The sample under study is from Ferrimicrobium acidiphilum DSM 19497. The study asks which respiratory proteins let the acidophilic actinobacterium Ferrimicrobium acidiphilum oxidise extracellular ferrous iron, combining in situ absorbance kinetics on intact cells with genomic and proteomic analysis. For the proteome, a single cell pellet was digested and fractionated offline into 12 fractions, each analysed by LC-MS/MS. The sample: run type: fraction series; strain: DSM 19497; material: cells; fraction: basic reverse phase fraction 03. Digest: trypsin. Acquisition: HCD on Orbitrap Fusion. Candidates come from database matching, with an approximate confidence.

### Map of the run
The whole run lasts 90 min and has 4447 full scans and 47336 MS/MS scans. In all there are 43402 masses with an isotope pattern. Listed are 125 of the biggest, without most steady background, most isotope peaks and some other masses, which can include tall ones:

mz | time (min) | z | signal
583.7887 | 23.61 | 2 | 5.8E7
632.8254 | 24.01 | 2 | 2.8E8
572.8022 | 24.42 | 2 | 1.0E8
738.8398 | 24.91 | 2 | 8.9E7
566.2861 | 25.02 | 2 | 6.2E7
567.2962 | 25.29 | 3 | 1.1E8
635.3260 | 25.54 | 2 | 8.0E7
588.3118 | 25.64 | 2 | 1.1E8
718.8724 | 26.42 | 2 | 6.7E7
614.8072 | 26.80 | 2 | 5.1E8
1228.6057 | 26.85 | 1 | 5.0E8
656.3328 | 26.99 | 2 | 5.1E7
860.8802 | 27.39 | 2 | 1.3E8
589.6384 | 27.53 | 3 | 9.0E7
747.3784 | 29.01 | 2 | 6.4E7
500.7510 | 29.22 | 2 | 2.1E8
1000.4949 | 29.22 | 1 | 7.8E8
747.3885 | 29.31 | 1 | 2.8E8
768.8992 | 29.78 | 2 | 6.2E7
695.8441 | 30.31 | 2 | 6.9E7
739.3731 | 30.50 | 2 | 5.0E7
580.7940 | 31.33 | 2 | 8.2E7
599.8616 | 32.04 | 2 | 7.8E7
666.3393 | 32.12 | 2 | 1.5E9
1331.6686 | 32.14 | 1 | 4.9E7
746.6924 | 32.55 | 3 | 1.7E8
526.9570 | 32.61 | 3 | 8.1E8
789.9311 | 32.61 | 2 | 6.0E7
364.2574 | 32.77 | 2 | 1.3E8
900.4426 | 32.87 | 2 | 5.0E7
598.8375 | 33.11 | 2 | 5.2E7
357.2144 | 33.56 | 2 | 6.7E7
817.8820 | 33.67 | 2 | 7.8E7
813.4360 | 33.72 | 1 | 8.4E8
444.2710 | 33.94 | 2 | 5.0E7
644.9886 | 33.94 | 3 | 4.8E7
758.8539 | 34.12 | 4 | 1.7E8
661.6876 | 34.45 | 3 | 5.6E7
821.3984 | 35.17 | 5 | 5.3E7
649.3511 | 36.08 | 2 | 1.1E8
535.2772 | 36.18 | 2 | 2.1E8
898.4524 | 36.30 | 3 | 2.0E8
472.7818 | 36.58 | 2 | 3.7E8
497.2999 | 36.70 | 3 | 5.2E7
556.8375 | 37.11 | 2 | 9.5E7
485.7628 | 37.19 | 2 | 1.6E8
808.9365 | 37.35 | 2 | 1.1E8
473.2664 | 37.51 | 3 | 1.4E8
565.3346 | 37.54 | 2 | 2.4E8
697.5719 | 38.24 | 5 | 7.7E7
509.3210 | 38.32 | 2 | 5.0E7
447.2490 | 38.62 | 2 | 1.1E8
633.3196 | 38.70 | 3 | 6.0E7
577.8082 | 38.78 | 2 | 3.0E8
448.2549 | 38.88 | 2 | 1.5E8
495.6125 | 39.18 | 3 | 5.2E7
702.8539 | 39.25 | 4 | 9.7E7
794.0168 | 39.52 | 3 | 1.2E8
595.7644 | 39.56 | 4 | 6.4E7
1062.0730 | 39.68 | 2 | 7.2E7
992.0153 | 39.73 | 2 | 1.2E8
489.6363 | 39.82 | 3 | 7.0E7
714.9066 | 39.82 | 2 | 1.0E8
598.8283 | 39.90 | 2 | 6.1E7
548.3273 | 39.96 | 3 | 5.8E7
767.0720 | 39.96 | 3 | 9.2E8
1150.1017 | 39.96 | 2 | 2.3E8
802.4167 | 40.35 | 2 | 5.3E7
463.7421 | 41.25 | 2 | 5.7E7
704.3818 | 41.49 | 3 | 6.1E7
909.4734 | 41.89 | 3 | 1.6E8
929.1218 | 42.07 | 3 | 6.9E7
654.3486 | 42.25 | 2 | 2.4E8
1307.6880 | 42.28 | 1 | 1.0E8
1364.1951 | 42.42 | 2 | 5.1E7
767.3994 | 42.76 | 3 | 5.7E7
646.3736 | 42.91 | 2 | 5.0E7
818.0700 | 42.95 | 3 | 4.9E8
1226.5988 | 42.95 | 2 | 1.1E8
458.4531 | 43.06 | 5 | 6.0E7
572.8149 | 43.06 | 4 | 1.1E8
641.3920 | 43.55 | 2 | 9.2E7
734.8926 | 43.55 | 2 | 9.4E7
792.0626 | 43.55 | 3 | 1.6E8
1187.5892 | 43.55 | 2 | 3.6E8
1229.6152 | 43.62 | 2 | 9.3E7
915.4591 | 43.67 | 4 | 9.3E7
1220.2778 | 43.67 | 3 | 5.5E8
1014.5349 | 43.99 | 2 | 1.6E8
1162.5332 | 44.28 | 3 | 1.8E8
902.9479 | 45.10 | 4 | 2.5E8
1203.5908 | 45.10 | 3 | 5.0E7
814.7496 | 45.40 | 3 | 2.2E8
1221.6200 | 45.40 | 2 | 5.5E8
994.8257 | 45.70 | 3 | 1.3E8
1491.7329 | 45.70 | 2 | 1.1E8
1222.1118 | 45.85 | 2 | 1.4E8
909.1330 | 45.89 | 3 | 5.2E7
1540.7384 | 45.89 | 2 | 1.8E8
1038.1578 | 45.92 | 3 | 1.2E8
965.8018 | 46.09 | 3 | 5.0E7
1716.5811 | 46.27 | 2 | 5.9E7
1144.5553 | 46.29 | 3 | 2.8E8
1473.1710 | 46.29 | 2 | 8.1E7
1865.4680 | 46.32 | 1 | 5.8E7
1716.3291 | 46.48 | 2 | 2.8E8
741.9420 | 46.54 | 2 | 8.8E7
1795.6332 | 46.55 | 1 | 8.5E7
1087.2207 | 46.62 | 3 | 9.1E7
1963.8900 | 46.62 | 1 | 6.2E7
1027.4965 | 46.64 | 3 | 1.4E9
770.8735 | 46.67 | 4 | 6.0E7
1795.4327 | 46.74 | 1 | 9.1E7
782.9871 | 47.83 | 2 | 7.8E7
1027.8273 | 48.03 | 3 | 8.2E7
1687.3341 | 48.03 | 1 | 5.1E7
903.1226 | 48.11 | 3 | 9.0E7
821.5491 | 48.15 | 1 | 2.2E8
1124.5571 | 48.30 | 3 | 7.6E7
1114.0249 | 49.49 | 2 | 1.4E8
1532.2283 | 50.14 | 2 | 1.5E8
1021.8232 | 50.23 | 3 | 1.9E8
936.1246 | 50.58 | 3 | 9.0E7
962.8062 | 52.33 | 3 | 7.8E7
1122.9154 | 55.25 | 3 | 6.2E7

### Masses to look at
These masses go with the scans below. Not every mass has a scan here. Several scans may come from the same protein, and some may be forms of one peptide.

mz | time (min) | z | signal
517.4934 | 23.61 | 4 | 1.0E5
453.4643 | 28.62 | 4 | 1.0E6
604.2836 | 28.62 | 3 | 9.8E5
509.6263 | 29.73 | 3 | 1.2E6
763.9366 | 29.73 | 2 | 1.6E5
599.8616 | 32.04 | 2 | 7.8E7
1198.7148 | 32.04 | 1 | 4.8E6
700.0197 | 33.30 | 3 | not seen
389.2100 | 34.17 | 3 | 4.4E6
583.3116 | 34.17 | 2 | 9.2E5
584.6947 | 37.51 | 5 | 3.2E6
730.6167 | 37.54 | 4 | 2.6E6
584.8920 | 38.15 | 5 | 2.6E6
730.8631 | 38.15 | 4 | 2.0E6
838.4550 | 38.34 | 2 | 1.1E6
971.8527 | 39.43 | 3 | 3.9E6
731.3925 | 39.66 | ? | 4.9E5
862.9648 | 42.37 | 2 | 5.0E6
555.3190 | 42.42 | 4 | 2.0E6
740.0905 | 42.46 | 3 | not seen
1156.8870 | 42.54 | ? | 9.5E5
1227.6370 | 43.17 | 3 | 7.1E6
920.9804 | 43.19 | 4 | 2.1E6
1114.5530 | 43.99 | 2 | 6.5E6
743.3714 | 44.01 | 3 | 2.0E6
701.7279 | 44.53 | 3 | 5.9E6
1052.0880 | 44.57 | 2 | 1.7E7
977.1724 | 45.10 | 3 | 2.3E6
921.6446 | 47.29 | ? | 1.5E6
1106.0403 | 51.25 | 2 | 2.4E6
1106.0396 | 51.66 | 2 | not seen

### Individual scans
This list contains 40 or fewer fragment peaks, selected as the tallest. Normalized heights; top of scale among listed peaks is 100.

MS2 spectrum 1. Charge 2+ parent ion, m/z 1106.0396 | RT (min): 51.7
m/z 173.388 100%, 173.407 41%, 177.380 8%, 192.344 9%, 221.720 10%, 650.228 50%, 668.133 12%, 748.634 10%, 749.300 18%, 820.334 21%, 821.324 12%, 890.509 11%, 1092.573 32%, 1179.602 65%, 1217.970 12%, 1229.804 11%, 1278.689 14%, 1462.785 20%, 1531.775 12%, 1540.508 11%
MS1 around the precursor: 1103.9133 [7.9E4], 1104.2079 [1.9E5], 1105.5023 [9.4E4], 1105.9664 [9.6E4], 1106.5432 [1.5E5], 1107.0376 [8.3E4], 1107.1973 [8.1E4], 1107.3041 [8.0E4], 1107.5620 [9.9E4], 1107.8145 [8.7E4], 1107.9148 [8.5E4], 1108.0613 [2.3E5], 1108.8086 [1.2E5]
Identified fragments:
y10	1092.573
y11	1179.602
y12	1278.689
y14	1462.785
b6	650.228
b7	749.300
b8	820.334
Matches: {"C(cam)SAAN(-nh3)YVALVSPLSGTSFIDR": "less likely"}

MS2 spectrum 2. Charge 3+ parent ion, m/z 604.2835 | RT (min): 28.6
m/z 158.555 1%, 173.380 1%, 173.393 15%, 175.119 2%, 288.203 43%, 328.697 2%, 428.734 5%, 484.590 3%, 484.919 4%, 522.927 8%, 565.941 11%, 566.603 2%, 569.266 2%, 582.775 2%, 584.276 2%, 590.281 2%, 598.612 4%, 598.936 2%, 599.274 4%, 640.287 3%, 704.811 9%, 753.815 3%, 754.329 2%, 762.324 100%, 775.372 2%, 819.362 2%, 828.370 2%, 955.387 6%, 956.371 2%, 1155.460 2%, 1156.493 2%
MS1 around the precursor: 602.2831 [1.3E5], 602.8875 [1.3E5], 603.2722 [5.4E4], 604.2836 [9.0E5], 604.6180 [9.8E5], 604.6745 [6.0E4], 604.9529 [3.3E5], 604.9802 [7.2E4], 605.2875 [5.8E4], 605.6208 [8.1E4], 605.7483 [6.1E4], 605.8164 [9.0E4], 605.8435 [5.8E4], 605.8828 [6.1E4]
Identified fragments:
y1	175.119
y2	288.203
y5++	328.697
y7++	428.734
y12+++	522.927
y13+++	565.941
b7	955.387
b9	1155.460
b11++	704.811
b12++	762.324
y12-NH3++	775.372
b12-NH3++	753.815
parent-NH3+++	598.612
Matches: {"DEDRYFEAERPDLR": "highly likely"}

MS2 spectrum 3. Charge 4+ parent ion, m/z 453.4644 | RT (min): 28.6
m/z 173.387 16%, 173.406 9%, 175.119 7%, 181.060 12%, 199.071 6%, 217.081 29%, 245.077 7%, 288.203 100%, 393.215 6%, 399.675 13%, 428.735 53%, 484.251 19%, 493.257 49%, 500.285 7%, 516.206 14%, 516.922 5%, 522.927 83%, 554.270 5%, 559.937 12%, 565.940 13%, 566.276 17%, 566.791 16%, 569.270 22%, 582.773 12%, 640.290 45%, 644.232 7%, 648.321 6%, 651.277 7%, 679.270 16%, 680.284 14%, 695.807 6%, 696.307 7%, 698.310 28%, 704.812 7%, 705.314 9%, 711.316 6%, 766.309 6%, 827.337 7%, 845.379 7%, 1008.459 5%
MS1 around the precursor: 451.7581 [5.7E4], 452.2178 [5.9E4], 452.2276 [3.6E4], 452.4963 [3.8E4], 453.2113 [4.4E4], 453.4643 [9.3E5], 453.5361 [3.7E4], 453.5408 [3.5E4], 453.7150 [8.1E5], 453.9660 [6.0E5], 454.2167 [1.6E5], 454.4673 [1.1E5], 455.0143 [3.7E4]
Same neutral mass as scan 2, in a different charge state and at about the same time. Recurring here: scan 2's b11++, y1, y2, y7++, y12+++ and y13+++.
Identified fragments:
y1	175.119
y2	288.203
y4	500.285
y6++	393.215
y7++	428.735
y8++	493.257
y9++	566.791
y10++	648.321
y12+++	522.927
y13+++	565.940
b2	245.077
b4	516.206
b5	679.270
b11++	704.812
y8-H2O++	484.251
b11-H2O++	695.807
a2	217.081
a5	651.277
y13+++ iso1	566.276
b11-H2O++ iso1	696.307
b11++ iso1	705.314
Matches: {"DEDRYFEAERPDLR": "almost certain"}

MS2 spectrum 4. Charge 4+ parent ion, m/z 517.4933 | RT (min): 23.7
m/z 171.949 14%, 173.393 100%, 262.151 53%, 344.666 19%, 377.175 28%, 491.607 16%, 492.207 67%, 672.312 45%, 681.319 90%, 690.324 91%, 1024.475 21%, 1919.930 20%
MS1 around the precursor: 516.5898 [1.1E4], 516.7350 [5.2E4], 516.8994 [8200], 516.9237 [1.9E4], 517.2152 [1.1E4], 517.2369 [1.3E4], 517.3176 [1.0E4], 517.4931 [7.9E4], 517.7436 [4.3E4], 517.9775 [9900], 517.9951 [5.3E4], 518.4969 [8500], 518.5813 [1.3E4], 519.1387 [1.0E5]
Identified fragments:
y2	262.151
y3	377.175
y4	492.207
y6++	344.666
b12++	690.324
b12-H2O++	681.319
Matches: {"WREEGEVHPATSPVDN(deam)SR": "about even"}

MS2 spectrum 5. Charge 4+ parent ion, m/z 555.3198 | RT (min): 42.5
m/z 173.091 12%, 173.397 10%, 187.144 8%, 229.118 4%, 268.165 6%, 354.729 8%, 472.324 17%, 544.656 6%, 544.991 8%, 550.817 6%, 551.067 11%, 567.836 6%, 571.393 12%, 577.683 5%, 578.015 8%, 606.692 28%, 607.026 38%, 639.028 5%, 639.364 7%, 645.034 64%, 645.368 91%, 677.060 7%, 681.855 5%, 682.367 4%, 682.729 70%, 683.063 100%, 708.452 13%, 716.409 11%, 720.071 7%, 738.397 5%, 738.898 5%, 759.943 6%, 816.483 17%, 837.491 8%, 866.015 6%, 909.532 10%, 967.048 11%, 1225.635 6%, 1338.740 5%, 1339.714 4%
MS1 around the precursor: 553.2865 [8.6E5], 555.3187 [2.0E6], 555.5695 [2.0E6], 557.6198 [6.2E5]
Identified fragments:
y4	472.324
y5	571.393
y6	708.452
y6++	354.729
y7	837.491
y10++	567.836
y13++	759.943
y14++	816.483
y14+++	544.656
y15++	866.015
y15+++	577.683
y16++	909.532
y16+++	606.692
y17++	967.048
y17+++	645.034
y18+++	682.729
y19+++	716.409
b2	173.091
b3-H2O	268.165
parent-H2O++++	550.817
parent-NH3++++	551.067
internal LD	229.118
y14+++ iso1	544.991
y15+++ iso1	578.015
y16+++ iso1	607.026
y17+++ iso1	645.368
y18+++ iso1	683.063
Matches: {"ATLDSVLDRLPSIEHVVVVR": "almost certain"}

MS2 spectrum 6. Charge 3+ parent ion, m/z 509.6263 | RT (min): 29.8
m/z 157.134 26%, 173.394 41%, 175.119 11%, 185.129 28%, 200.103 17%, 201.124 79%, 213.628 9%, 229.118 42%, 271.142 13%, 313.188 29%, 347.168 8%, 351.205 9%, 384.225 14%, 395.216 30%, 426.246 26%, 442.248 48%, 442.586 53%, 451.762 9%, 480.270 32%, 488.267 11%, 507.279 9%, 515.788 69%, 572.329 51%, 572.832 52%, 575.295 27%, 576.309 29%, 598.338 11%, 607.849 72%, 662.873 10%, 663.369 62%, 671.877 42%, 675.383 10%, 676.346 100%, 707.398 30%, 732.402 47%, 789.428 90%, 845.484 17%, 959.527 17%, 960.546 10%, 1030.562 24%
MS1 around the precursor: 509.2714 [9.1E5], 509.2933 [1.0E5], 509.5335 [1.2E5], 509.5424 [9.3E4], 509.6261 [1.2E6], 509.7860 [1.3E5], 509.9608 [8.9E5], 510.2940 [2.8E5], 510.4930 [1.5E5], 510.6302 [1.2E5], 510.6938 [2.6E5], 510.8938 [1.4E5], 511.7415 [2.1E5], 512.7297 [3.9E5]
Identified fragments:
y1	175.119
y3	347.168
y5	576.309
y6	675.383
y7	732.402
y8	845.484
y9	959.527
y9++	480.270
y10	1030.562
y10++	515.788
y11++	572.329
y12++	607.849
y13++	671.877
y14++	707.398
b2	185.129
b3	313.188
b4	384.225
y10-NH3++	507.279
y13-H2O++	662.873
y13-NH3++	663.369
a2	157.134
internal AQ	200.103
internal VT	201.124
internal AQA	271.142
y11++ iso1	572.832
Matches: {"LAQALANLGVTKGDR": "almost certain"}

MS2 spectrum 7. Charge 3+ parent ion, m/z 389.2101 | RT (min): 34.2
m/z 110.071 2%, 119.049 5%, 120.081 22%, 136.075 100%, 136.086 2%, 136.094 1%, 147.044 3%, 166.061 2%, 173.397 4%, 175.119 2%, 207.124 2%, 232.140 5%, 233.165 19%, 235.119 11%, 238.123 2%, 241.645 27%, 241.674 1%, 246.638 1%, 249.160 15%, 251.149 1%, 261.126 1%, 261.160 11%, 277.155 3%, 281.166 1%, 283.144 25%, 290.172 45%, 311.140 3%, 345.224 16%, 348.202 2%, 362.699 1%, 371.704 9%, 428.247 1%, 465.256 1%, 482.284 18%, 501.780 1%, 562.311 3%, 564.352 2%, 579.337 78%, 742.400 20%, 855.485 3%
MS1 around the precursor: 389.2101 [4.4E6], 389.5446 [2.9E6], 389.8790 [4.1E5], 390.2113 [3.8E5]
Identified fragments:
y1	175.119
y2	232.140
y3	345.224
y4	482.284
y4++	241.645
y5	579.337
y5++	290.172
y6	742.400
y6++	371.704
y7	855.485
y7++	428.247
y8++	501.780
b2	311.140
y4-NH3	465.256
y5-NH3	562.311
a2	283.144
internal PH-CO	207.124
internal FL-CO	233.165
internal PH	235.119
internal LY-CO	249.160
internal HI	251.149
internal YP	261.126
internal FL	261.160
internal LY	277.155
internal PHI	348.202
immonium H	110.071
immonium F	120.081
immonium Y	136.075
Matches: {"YFLYPHIGR": "almost certain"}

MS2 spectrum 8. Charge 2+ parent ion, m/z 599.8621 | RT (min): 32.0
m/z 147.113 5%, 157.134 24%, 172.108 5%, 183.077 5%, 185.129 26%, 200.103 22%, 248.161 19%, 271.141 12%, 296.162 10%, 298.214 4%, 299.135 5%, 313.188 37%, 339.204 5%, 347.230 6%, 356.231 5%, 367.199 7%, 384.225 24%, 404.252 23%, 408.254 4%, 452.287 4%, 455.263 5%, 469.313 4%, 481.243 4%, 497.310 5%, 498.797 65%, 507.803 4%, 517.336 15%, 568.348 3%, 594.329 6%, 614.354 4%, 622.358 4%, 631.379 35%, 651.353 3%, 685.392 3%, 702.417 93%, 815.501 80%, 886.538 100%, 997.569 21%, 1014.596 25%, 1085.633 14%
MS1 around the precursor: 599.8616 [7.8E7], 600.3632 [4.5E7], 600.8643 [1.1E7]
Compared with scan 6, the neutral mass is about 328.15 Da lighter. Recurring here: that scan's b2, b3 and b4. Shifted by that mass: that scan's y5 to 248.161 (y2 here), y6 to 347.230 (y3 here), y7 to 404.252 (y4 here), y8 to 517.336 (y5 here), y9 to 631.379 (y6 here).
Identified fragments:
y1	147.113
y2	248.161
y3	347.230
y4	404.252
y5	517.336
y6	631.379
y7	702.417
y8	815.501
y8++	408.254
y9	886.538
y10	1014.596
y10++	507.803
y11	1085.633
b2	185.129
b3	313.188
b4	384.225
b5	497.310
b6	568.348
y6-NH3	614.354
y7-NH3	685.392
y10-NH3	997.569
y10-H2O++	498.797
b3-NH3	296.162
b4-NH3	367.199
a2	157.134
a4	356.231
a5	469.313
internal AQ-CO	172.108
internal AQ	200.103
internal AQA	271.141
Matches: {"LAQALANLGVTK": "almost certain"}

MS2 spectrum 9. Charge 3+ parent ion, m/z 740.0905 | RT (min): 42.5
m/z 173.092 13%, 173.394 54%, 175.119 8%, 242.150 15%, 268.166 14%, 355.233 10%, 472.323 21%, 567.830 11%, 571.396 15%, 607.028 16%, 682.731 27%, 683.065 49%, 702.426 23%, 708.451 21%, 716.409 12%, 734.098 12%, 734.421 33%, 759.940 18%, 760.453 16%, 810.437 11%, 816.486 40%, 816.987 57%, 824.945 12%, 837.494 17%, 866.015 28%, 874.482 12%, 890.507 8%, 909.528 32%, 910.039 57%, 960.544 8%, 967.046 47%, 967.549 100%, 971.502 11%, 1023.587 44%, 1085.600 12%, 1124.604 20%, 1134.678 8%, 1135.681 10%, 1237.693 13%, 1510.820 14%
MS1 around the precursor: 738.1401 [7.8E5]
The same neutral mass as scan 5, at another charge and at about the same time. Recurring here: that scan's y10++, y13++, y14++, y15++, y16++, y17++, y18+++ and y19+++.
Identified fragments:
y1	175.119
y4	472.323
y5	571.396
y6	708.451
y7	837.494
y10++	567.830
y12++	702.426
y13++	759.940
y14++	816.486
y15++	866.015
y16++	909.528
y17++	967.046
y18++	1023.587
y18+++	682.731
y19+++	716.409
b2	173.092
b14	1510.820
b3-H2O	268.166
y18+++ iso1	683.065
y14++ iso1	816.987
y17++ iso1	967.549
Matches: {"ATLDSVLDRLPSIEHVVVVR": "almost certain"}

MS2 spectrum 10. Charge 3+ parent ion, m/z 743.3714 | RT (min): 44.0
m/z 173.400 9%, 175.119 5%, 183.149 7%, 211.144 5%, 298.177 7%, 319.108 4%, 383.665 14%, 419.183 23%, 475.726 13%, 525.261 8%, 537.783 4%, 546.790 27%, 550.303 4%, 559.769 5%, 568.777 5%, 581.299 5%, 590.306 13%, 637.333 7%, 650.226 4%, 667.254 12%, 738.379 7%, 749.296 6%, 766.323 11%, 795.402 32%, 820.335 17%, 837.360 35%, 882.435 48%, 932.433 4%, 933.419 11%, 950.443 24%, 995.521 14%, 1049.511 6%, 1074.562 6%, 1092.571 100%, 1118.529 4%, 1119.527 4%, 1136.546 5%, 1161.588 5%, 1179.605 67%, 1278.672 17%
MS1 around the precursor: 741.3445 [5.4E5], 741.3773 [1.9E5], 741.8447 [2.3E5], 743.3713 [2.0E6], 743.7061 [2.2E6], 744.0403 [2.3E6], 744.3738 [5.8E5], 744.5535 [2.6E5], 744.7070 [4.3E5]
Identified fragments:
y1	175.119
y4	550.303
y5	637.333
y6	738.379
y7	795.402
y8	882.435
y9	995.521
y10	1092.571
y10++	546.790
y11	1179.605
y11++	590.306
y12	1278.672
b3	319.108
b6	667.254
b7	766.323
b8	837.360
b9	950.443
b10	1049.511
b11	1136.546
y10-H2O	1074.562
y10-H2O++	537.783
y11-H2O	1161.588
y11-H2O++	581.299
b6-NH3	650.226
b7-NH3	749.296
b8-NH3	820.335
b9-H2O	932.433
b9-NH3	933.419
b11-H2O	1118.529
b11-NH3	1119.527
internal PL-CO	183.149
internal PL	211.144
internal SPL	298.177
Matches: {"C(cam)SAANYVALVSPLSGTSFIDR": "almost certain"}

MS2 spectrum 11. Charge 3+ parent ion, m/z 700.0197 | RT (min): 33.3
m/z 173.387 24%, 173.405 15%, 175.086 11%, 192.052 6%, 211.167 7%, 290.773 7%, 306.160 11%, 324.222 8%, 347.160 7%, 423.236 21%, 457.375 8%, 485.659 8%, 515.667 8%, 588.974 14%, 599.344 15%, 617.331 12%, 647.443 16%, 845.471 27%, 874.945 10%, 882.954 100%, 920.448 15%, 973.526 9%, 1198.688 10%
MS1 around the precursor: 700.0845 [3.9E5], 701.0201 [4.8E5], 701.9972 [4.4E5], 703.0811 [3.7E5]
Identified fragments:
y7	845.471
y7++	423.236
y9	973.526
y16++	882.954
y16+++	588.974
a2	306.160
Matches: {"FWPGQHMQLGAPPEHPLR": "about even"}

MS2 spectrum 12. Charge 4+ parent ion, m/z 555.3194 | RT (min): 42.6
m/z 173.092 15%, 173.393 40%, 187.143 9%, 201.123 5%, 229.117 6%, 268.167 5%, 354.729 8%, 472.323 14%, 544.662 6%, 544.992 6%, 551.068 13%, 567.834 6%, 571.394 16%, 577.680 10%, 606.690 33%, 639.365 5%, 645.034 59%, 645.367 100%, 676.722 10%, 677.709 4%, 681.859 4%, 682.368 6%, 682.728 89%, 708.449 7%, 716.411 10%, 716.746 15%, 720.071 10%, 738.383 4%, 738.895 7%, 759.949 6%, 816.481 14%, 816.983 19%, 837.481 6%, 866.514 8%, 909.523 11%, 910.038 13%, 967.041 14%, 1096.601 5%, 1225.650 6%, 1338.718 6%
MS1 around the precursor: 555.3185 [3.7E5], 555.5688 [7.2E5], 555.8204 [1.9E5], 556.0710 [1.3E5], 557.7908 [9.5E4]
The same neutral mass as scan 9, in a different charge state and at about the same time. Recurring here: scan 9's y4, y5, y6, y10++, y14++, y17++, y18+++ and y19+++.
Identified fragments:
y4	472.323
y5	571.394
y6	708.449
y6++	354.729
y10++	567.834
y14++	816.481
y14+++	544.662
y15+++	577.680
y16+++	606.690
y17++	967.041
y17+++	645.034
y18+++	682.728
y19+++	716.411
b2	173.092
b3-H2O	268.167
parent-NH3++++	551.068
internal SI	201.123
internal LD	229.117
y14+++ iso1	544.992
y17+++ iso1	645.367
y19+++ iso1	716.746
y14++ iso1	816.983
Matches: {"ATLDSVLDRLPSIEHVVVVR": "almost certain"}

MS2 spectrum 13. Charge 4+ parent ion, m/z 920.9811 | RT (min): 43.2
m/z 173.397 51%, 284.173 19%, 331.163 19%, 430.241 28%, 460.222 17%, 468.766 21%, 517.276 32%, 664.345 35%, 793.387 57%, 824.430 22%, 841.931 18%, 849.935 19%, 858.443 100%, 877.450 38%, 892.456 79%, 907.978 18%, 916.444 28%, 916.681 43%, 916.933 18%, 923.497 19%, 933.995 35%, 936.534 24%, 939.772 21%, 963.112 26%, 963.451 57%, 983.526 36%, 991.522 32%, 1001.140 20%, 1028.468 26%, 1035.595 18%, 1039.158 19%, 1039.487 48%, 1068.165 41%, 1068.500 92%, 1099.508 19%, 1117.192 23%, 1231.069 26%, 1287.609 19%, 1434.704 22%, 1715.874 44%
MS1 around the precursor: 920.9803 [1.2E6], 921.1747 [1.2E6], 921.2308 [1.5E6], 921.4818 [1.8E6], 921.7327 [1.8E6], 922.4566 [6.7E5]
Identified fragments:
y4	430.241
y5	517.276
y6	664.345
y7	793.387
y8	892.456
y9	991.522
y14	1434.704
y17	1715.874
y17++	858.443
y18++	907.978
b10	936.534
b10++	468.766
b11	1035.595
b17++	841.931
b18++	877.450
b19++	933.995
b20++	983.526
y17-NH3++	849.935
Matches: {"GRPVASPSLAVSSTGEWALVPLAGGNSQVVEFSPTGR": "highly likely"}

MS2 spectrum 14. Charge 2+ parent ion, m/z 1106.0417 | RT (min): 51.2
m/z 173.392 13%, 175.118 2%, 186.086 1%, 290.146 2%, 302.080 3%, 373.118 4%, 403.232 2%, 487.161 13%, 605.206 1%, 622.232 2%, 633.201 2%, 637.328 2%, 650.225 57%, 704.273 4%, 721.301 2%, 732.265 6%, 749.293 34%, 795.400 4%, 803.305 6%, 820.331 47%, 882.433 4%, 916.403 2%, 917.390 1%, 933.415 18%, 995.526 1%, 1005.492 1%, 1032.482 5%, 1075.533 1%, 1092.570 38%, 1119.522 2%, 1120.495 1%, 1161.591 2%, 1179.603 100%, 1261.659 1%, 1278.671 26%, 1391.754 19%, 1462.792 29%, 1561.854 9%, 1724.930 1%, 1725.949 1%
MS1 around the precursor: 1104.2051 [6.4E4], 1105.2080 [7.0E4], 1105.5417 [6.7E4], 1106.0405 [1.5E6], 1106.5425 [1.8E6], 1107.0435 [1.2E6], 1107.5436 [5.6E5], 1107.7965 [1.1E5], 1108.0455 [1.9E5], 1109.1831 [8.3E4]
Relative to scan 10, this peptide measures about 17.02 Da lighter. Recurring here: that scan's y1, y5, y7, y8, y9, y10, y11 and y12. Moved by the same mass: scan 10's b3 to 302.080, b6 to 650.225, b7 to 749.293, b8 to 820.331, b9 to 933.415.
Identified fragments:
y1	175.118
y2	290.146
y3	403.232
y5	637.328
y7	795.400
y8	882.433
y9	995.526
y10	1092.570
y11	1179.603
y12	1278.671
y13	1391.754
y14	1462.792
y15	1561.854
y16	1724.930
b3	302.080
b4	373.118
b5	487.161
b6	650.225
b7	749.293
b8	820.331
b9	933.415
b10	1032.482
b11	1119.522
y11-H2O	1161.591
b6-NH3	633.201
b7-NH3	732.265
b8-NH3	803.305
a6	622.232
a7	721.301
internal AN	186.086
Matches: {"C(pyrocam)SAANYVALVSPLSGTSFIDR": "more likely than not"}

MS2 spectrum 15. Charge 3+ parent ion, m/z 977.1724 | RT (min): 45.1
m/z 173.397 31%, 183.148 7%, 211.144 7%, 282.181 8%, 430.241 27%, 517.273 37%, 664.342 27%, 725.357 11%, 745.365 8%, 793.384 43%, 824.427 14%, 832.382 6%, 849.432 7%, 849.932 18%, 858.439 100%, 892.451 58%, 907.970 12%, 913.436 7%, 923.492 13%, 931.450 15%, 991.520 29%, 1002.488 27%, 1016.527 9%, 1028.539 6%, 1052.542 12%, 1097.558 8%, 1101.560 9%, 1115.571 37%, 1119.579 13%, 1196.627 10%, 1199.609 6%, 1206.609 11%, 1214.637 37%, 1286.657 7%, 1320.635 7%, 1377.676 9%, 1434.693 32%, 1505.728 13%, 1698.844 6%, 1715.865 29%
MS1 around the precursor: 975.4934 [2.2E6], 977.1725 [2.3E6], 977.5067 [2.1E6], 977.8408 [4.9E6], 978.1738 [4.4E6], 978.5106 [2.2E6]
Relative to scan 13, this peptide measures about 751.40 Da lighter. Shared peaks include scan 13's y6, y7, y8, y9, y14, y17, y17++ and y18++.
Identified fragments:
y4	430.241
y5	517.273
y6	664.342
y7	793.384
y8	892.451
y9	991.520
y10	1119.579
y11	1206.609
y13	1377.676
y14	1434.693
y15	1505.728
y17	1715.865
y17++	858.439
y18++	907.970
b8	745.365
b9	931.450
b10	1002.488
b11	1115.571
b12	1214.637
y10-H2O	1101.560
y17-NH3	1698.844
y17-H2O++	849.432
y17-NH3++	849.932
b9-H2O	913.436
b11-H2O	1097.558
b12-H2O	1196.627
internal PL-CO	183.148
internal PL	211.144
internal PLA	282.181
Matches: {"LAVSSTGEWALVPLAGGNSQVVEFSPTGR": "almost certain"}

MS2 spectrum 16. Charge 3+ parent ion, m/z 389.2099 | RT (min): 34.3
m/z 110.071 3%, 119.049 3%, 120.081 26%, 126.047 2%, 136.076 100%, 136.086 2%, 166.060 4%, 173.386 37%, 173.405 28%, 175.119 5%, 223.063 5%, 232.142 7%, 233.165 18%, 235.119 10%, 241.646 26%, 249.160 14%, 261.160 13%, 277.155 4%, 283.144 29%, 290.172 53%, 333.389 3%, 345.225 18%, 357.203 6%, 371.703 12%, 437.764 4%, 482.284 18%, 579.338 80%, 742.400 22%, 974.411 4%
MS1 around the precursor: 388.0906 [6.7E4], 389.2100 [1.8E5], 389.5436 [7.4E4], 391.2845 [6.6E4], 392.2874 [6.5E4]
Same precursor as scan 7 and at about the same time. Shared peaks include that scan's y2, y3, y4, y4++, y5, y5++, y6 and y6++.
Identified fragments:
y1	175.119
y2	232.142
y3	345.225
y4	482.284
y4++	241.646
y5	579.338
y5++	290.172
y6	742.400
y6++	371.703
a2	283.144
internal FL-CO	233.165
internal PH	235.119
internal LY-CO	249.160
internal FL	261.160
internal LY	277.155
immonium H	110.071
immonium F	120.081
immonium Y	136.076
Matches: {"YFLYPHIGR": "almost certain"}

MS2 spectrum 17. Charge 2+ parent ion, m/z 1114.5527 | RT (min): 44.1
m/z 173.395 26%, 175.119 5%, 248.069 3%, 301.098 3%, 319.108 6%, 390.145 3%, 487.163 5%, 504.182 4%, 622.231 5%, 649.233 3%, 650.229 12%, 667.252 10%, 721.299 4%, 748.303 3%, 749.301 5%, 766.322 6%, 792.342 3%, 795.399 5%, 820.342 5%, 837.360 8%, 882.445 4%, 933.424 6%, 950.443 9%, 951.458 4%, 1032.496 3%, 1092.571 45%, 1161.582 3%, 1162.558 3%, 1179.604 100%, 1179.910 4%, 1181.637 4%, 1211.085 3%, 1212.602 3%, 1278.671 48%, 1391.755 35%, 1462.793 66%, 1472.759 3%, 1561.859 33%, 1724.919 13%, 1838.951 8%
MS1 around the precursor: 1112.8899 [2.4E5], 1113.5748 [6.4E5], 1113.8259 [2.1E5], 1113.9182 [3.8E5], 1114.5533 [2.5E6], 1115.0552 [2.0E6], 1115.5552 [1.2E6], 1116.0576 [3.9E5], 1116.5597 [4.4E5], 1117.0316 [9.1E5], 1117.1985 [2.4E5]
The same neutral mass as scan 10, in a different charge state and at about the same time. The peaks in common include that scan's b7, b8, b9, y1, y7, y10, y11 and y12.
Identified fragments:
y1	175.119
y7	795.399
y10	1092.571
y11	1179.604
y12	1278.671
y13	1391.755
y14	1462.793
y15	1561.859
y16	1724.919
y17	1838.951
b2	248.069
b3	319.108
b4	390.145
b5	504.182
b6	667.252
b7	766.322
b8	837.360
b9	950.443
y11-H2O	1161.582
b3-H2O	301.098
b5-NH3	487.163
b6-NH3	650.229
b7-H2O	748.303
b7-NH3	749.301
b9-NH3	933.424
Matches: {"C(cam)SAANYVALVSPLSGTSFIDR": "almost certain"}

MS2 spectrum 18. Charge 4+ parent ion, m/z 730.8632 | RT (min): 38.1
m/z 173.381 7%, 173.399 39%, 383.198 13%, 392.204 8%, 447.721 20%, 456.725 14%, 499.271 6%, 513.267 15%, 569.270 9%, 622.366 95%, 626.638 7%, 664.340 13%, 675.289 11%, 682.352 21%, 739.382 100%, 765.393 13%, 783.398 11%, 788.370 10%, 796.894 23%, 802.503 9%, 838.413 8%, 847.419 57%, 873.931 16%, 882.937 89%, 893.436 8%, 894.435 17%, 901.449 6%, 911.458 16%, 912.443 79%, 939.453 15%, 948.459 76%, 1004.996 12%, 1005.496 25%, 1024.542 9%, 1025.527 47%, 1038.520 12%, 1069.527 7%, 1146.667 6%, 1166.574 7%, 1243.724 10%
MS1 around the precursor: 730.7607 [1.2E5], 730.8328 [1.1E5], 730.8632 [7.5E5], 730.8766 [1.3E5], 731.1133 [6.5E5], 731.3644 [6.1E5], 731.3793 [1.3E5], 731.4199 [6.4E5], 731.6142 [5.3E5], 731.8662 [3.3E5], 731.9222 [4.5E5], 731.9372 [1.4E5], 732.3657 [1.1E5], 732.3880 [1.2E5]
Identified fragments:
y6	675.289
y7	788.370
y8	901.449
y9	1038.520
y10	1166.574
y13++	739.382
y14++	796.894
y15++	847.419
y16++	882.937
y17++	948.459
y18++	1004.996
y19++	1069.527
b6	569.270
b7	682.352
b8	783.398
b8++	392.204
b9	912.443
b9++	456.725
b10	1025.527
b10++	513.267
y15-H2O++	838.413
y16-H2O++	873.931
y17-H2O++	939.453
b7-H2O	664.340
b8-H2O	765.393
b8-H2O++	383.198
b9-H2O	894.435
b9-H2O++	447.721
y18++ iso1	1005.496
Matches: {"IHSSGSITQ(deam)IMATDPTLQHLLSSGHC(cam)K": "almost certain"}

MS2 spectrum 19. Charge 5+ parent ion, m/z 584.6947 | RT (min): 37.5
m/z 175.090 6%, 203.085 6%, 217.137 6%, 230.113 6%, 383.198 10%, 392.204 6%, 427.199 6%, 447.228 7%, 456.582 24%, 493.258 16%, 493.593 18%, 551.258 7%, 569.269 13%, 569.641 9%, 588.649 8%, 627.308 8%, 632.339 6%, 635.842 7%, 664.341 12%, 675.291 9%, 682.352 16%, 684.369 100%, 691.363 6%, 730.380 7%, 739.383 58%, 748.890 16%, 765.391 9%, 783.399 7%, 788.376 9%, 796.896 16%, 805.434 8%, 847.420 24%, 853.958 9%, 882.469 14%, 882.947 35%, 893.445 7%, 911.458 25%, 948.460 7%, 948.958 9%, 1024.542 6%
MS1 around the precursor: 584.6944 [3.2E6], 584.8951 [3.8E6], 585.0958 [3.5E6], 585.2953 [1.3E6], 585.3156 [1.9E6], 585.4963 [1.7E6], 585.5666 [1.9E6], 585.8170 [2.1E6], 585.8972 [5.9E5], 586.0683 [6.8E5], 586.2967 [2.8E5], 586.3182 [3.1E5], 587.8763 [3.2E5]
Against scan 18, the neutral mass is about 0.99 Da lighter. Recurring here: that scan's b8++, y6, y7, y13++, y14++, y15++, y16++ and y17++. Shifted by that mass: that scan's b9 to 911.458, b10 to 1024.542.
Identified fragments:
y6	675.291
y7	788.376
y13++	739.383
y13+++	493.258
y14++	796.896
y15++	847.420
y16++	882.947
y17++	948.460
b6	569.269
b7	682.352
b8	783.399
b8++	392.204
b9	911.458
b10	1024.542
b13++	664.341
y13-H2O++	730.380
b6-H2O	551.258
b8-H2O	765.391
b8-H2O++	383.198
b9-H2O	893.445
b9-H2O++	447.228
internal MA-CO	175.090
internal MA	203.085
internal TQ	230.113
y13+++ iso1	493.593
y17++ iso1	948.958
Matches: {"IHSSGSITQIMATDPTLQHLLSSGHC(cam)K": "highly likely"}

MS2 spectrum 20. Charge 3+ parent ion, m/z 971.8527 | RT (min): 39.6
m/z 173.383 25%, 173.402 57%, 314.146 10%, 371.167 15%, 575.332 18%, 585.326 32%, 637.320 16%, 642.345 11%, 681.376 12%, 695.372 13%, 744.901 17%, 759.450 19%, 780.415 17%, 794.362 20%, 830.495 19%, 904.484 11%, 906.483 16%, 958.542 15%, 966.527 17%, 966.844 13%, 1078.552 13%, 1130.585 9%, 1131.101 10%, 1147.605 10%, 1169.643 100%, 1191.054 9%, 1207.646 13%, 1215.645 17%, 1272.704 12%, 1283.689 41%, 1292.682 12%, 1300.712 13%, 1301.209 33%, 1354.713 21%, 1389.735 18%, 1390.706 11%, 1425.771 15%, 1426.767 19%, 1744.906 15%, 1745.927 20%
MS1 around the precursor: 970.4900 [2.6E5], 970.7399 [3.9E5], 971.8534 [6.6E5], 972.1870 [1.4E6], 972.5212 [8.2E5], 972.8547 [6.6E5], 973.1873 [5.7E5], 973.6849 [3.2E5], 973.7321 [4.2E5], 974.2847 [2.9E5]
Identified fragments:
y4	575.332
y6	759.450
y7	830.495
y8	958.542
y10	1169.643
y10++	585.326
y11	1283.689
y11++	642.345
y12	1354.713
y13	1425.771
y22++	1130.585
y24++	1215.645
y26++	1300.712
b3	314.146
b4	371.167
b15	1389.735
b15++	695.372
b16++	744.901
b17++	780.415
b19	1744.906
y21-NH3++	1078.552
b7-NH3	637.320
y26++ iso1	1301.209
y13 iso1	1426.767
Matches: {"NAQGIGISNGGHALVVAANPNQAAITLWR": "highly likely"}

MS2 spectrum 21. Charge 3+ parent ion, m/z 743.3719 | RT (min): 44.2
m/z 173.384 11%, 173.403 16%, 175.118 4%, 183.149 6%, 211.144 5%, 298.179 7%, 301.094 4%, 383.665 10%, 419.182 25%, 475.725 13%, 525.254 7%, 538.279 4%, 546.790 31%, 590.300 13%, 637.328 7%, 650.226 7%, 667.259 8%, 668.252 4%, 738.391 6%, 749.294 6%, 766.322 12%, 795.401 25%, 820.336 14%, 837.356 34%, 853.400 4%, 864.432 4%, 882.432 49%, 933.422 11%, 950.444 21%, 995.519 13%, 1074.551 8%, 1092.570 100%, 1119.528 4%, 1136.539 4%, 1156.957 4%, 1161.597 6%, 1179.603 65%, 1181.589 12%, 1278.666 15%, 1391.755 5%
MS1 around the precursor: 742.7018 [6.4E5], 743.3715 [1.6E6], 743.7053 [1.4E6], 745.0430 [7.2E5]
The same precursor as scan 10 and at about the same time. Shared peaks include that scan's y7, y8, y9, y10, y10++, y11, y11++ and y12.
Identified fragments:
y1	175.118
y5	637.328
y7	795.401
y8	882.432
y9	995.519
y10	1092.570
y10++	546.790
y11	1179.603
y11++	590.300
y12	1278.666
y13	1391.755
b6	667.259
b7	766.322
b8	837.356
b9	950.444
b11	1136.539
y8-H2O	864.432
y10-H2O	1074.551
y10-NH3++	538.279
y11-H2O	1161.597
b3-H2O	301.094
b6-NH3	650.226
b7-NH3	749.294
b8-NH3	820.336
b9-NH3	933.422
b11-NH3	1119.528
internal PL-CO	183.149
internal PL	211.144
internal SPL	298.179
Matches: {"C(cam)SAANYVALVSPLSGTSFIDR": "almost certain"}

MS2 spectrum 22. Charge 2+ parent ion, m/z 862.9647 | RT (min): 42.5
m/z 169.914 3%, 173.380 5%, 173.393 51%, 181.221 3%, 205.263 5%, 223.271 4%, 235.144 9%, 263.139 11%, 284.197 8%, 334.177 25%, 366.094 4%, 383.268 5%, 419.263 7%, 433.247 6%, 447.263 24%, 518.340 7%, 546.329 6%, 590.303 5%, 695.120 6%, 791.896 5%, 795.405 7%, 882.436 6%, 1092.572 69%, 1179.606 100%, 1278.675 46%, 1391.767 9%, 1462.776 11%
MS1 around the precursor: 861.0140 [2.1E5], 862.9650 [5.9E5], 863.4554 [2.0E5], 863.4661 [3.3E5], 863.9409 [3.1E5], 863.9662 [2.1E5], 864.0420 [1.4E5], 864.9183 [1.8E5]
Relative to scan 17, the neutral mass is about 503.18 Da lighter. The peaks in common include scan 17's y7, y10, y11, y12, y13 and y14. Shifted by that mass: that scan's b7 to 263.139 (b2 here), b8 to 334.177 (b3 here), b9 to 447.263 (b4 here).
Identified fragments:
y7	795.405
y8	882.436
y10	1092.572
y11	1179.606
y11++	590.303
y12	1278.675
y13	1391.767
y14	1462.776
b2	263.139
b3	334.177
b4	447.263
b5	546.329
a2	235.144
a4	419.263
internal VAL	284.197
internal VALV	383.268
Matches: {"YVALVSPLSGTSFIDR": "highly likely"}

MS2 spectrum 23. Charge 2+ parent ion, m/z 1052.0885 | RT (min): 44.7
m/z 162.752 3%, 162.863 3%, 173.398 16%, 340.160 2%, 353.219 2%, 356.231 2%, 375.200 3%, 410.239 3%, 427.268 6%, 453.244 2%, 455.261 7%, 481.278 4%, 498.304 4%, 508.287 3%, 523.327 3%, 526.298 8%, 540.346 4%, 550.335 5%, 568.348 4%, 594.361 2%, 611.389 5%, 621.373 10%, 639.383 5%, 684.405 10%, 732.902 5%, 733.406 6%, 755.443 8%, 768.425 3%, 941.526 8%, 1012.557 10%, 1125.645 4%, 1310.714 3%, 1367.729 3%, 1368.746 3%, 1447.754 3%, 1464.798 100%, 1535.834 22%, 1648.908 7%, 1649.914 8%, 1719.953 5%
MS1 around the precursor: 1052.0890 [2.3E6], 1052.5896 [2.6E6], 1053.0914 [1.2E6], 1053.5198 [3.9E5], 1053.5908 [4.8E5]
Identified fragments:
y3	375.200
y6	684.405
y7	755.443
y8	941.526
y9	1012.557
y10	1125.645
y12	1310.714
y13	1367.729
y14	1464.798
y14++	732.902
y15	1535.834
y15++	768.425
y16	1648.908
y17	1719.953
b6	455.261
b7	568.348
b8	639.383
y14-NH3	1447.754
b7-H2O	550.335
b8-H2O	621.373
a6	427.268
a8	611.389
internal PGGQ	340.160
internal ALAP	353.219
internal PGGQI	453.244
y14++ iso1	733.406
y16 iso1	1649.914
Matches: {"GGVGLALAPGGQIAWAPVIAER": "almost certain"}

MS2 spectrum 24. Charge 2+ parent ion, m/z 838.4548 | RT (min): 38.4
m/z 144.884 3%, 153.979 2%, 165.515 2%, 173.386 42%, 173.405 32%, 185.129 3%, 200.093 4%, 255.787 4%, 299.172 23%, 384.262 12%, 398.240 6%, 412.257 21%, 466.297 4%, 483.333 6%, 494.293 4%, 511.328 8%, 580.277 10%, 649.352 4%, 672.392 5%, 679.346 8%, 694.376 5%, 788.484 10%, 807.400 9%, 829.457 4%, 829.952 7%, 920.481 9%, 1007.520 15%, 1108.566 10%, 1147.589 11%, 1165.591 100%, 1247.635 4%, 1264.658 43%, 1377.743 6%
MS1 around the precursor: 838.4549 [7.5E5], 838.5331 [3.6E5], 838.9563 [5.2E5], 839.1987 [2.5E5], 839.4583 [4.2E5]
Identified fragments:
y5	580.277
y6	679.346
y7	807.400
y8	920.481
y9	1007.520
y10	1108.566
y11	1165.591
y12	1264.658
y13	1377.743
b2	185.129
b3	299.172
b4	412.257
b5	511.328
y11-H2O	1147.589
y12-NH3	1247.635
a4	384.262
a5	483.333
parent-H2O++	829.457
parent-NH3++	829.952
internal ANLV	398.240
Matches: {"LANLVGTSLQVNFDGK": "almost certain"}

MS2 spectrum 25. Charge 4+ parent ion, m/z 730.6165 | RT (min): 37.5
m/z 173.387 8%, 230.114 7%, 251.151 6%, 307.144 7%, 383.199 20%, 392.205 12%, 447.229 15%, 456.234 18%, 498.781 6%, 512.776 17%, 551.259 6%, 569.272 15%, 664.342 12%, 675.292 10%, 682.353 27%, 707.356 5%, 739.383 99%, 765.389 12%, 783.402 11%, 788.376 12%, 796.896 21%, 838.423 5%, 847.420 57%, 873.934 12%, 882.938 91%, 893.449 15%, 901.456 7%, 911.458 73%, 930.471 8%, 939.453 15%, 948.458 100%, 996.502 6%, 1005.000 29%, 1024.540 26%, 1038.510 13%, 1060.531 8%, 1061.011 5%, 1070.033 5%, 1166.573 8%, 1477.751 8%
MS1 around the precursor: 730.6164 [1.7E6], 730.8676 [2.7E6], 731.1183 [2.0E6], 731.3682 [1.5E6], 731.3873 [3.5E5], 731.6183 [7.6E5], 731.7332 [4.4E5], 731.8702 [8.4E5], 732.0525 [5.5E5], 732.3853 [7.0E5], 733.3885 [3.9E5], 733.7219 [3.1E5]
Same neutral mass as scan 19, at another charge and at about the same time. Recurring here: scan 19's b13++, y6, y7, y13++, y14++, y15++, y16++ and y17++.
Identified fragments:
y2	307.144
y6	675.292
y7	788.376
y8	901.456
y9	1038.510
y10	1166.573
y13	1477.751
y13++	739.383
y14++	796.896
y15++	847.420
y16++	882.938
y17++	948.458
y18++	1005.000
b2	251.151
b6	569.272
b7	682.353
b8	783.402
b8++	392.205
b9	911.458
b9++	456.234
b10	1024.540
b10++	512.776
b13++	664.342
y15-H2O++	838.423
y16-H2O++	873.934
y17-H2O++	939.453
y18-NH3++	996.502
y19-NH3++	1060.531
b6-H2O	551.259
b8-H2O	765.389
b8-H2O++	383.199
b9-H2O	893.449
b9-H2O++	447.229
internal TQ	230.114
Matches: {"IHSSGSITQIMATDPTLQHLLSSGHC(cam)K": "almost certain"}

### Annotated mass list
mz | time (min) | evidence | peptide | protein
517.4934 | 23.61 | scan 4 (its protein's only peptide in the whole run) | WREEGEVHPATSPVDN(deam)SR (uncertain) | tsaD1, if the peptide is right (rests on one peptide)
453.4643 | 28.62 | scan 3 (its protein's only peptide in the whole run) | DEDRYFEAERPDLR | udk (rests on one peptide)
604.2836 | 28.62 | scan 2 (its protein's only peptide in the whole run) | DEDRYFEAERPDLR | udk (rests on one peptide)
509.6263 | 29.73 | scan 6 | LAQALANLGVTKGDR | acsA1
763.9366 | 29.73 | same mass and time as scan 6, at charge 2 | LAQALANLGVTKGDR | acsA1
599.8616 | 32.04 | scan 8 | LAQALANLGVTK | acsA1
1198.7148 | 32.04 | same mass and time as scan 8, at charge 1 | LAQALANLGVTK | acsA1
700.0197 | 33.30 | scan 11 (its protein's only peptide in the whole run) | FWPGQHMQLGAPPEHPLR (uncertain) | benC, if the peptide is right (rests on one peptide)
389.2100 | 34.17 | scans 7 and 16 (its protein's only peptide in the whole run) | YFLYPHIGR | Uncharacterized protein (A0A0D8FUV0) (rests on one peptide)
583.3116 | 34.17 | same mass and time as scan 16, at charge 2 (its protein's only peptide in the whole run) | YFLYPHIGR | Uncharacterized protein (A0A0D8FUV0) (rests on one peptide)
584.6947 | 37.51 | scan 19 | IHSSGSITQIMATDPTLQHLLSSGHC(cam)K | Lipoprotein LpqB (A0A0D8FST7)
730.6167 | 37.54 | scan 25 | IHSSGSITQIMATDPTLQHLLSSGHC(cam)K | Lipoprotein LpqB (A0A0D8FST7)
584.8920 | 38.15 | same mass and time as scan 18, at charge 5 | IHSSGSITQ(deam)IMATDPTLQHLLSSGHC(cam)K | Lipoprotein LpqB (A0A0D8FST7)
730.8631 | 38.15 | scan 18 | IHSSGSITQ(deam)IMATDPTLQHLLSSGHC(cam)K | Lipoprotein LpqB (A0A0D8FST7)
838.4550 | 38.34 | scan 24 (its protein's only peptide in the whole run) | LANLVGTSLQVNFDGK | ykfA (rests on one peptide)
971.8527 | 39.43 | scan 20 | NAQGIGISNGGHALVVAANPNQAAITLWR | Lipoprotein LpqB (A0A0D8FST7)
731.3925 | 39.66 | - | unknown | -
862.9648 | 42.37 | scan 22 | YVALVSPLSGTSFIDR | Lipoprotein LpqB (A0A0D8FST7)
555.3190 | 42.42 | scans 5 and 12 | ATLDSVLDRLPSIEHVVVVR | acsA1
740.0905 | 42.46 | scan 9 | ATLDSVLDRLPSIEHVVVVR | acsA1
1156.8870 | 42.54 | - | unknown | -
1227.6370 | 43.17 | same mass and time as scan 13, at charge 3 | GRPVASPSLAVSSTGEWALVPLAGGNSQVVEFSPTGR | Lipoprotein LpqB (A0A0D8FST7)
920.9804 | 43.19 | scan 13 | GRPVASPSLAVSSTGEWALVPLAGGNSQVVEFSPTGR | Lipoprotein LpqB (A0A0D8FST7)
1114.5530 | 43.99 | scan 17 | C(cam)SAANYVALVSPLSGTSFIDR | Lipoprotein LpqB (A0A0D8FST7)
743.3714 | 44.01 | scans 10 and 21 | C(cam)SAANYVALVSPLSGTSFIDR | Lipoprotein LpqB (A0A0D8FST7)
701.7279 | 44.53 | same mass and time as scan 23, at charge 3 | GGVGLALAPGGQIAWAPVIAER | Lipoprotein LpqB (A0A0D8FST7)
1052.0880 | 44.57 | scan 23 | GGVGLALAPGGQIAWAPVIAER | Lipoprotein LpqB (A0A0D8FST7)
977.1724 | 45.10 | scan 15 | LAVSSTGEWALVPLAGGNSQVVEFSPTGR | Lipoprotein LpqB (A0A0D8FST7)
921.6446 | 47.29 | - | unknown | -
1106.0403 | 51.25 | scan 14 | C(pyrocam)SAANYVALVSPLSGTSFIDR (uncertain) | Lipoprotein LpqB (A0A0D8FST7), if the peptide is right
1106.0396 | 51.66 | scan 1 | C(cam)SAAN(-nh3)YVALVSPLSGTSFIDR (only a guess) | Lipoprotein LpqB (A0A0D8FST7), if the peptide is right

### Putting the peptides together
- Scans 5, 6, 8, 9 and 12: 3 peptides of acetate--CoA ligase (acsA1, A0A0D8FU52). These scans cover residues 133-147 and 213-232 of its 655 residues.
- Scans 10, 13, 15, 17, 18, 19, 20, 21, 22, 23 and 25: 7 peptides of Lipoprotein LpqB (FEAC_19450, A0A0D8FST7). These scans cover residues 86-107, 165-191, 211-231, 286-322 and 332-360 of its 380 residues. Scans 1 and 14 may belong here too.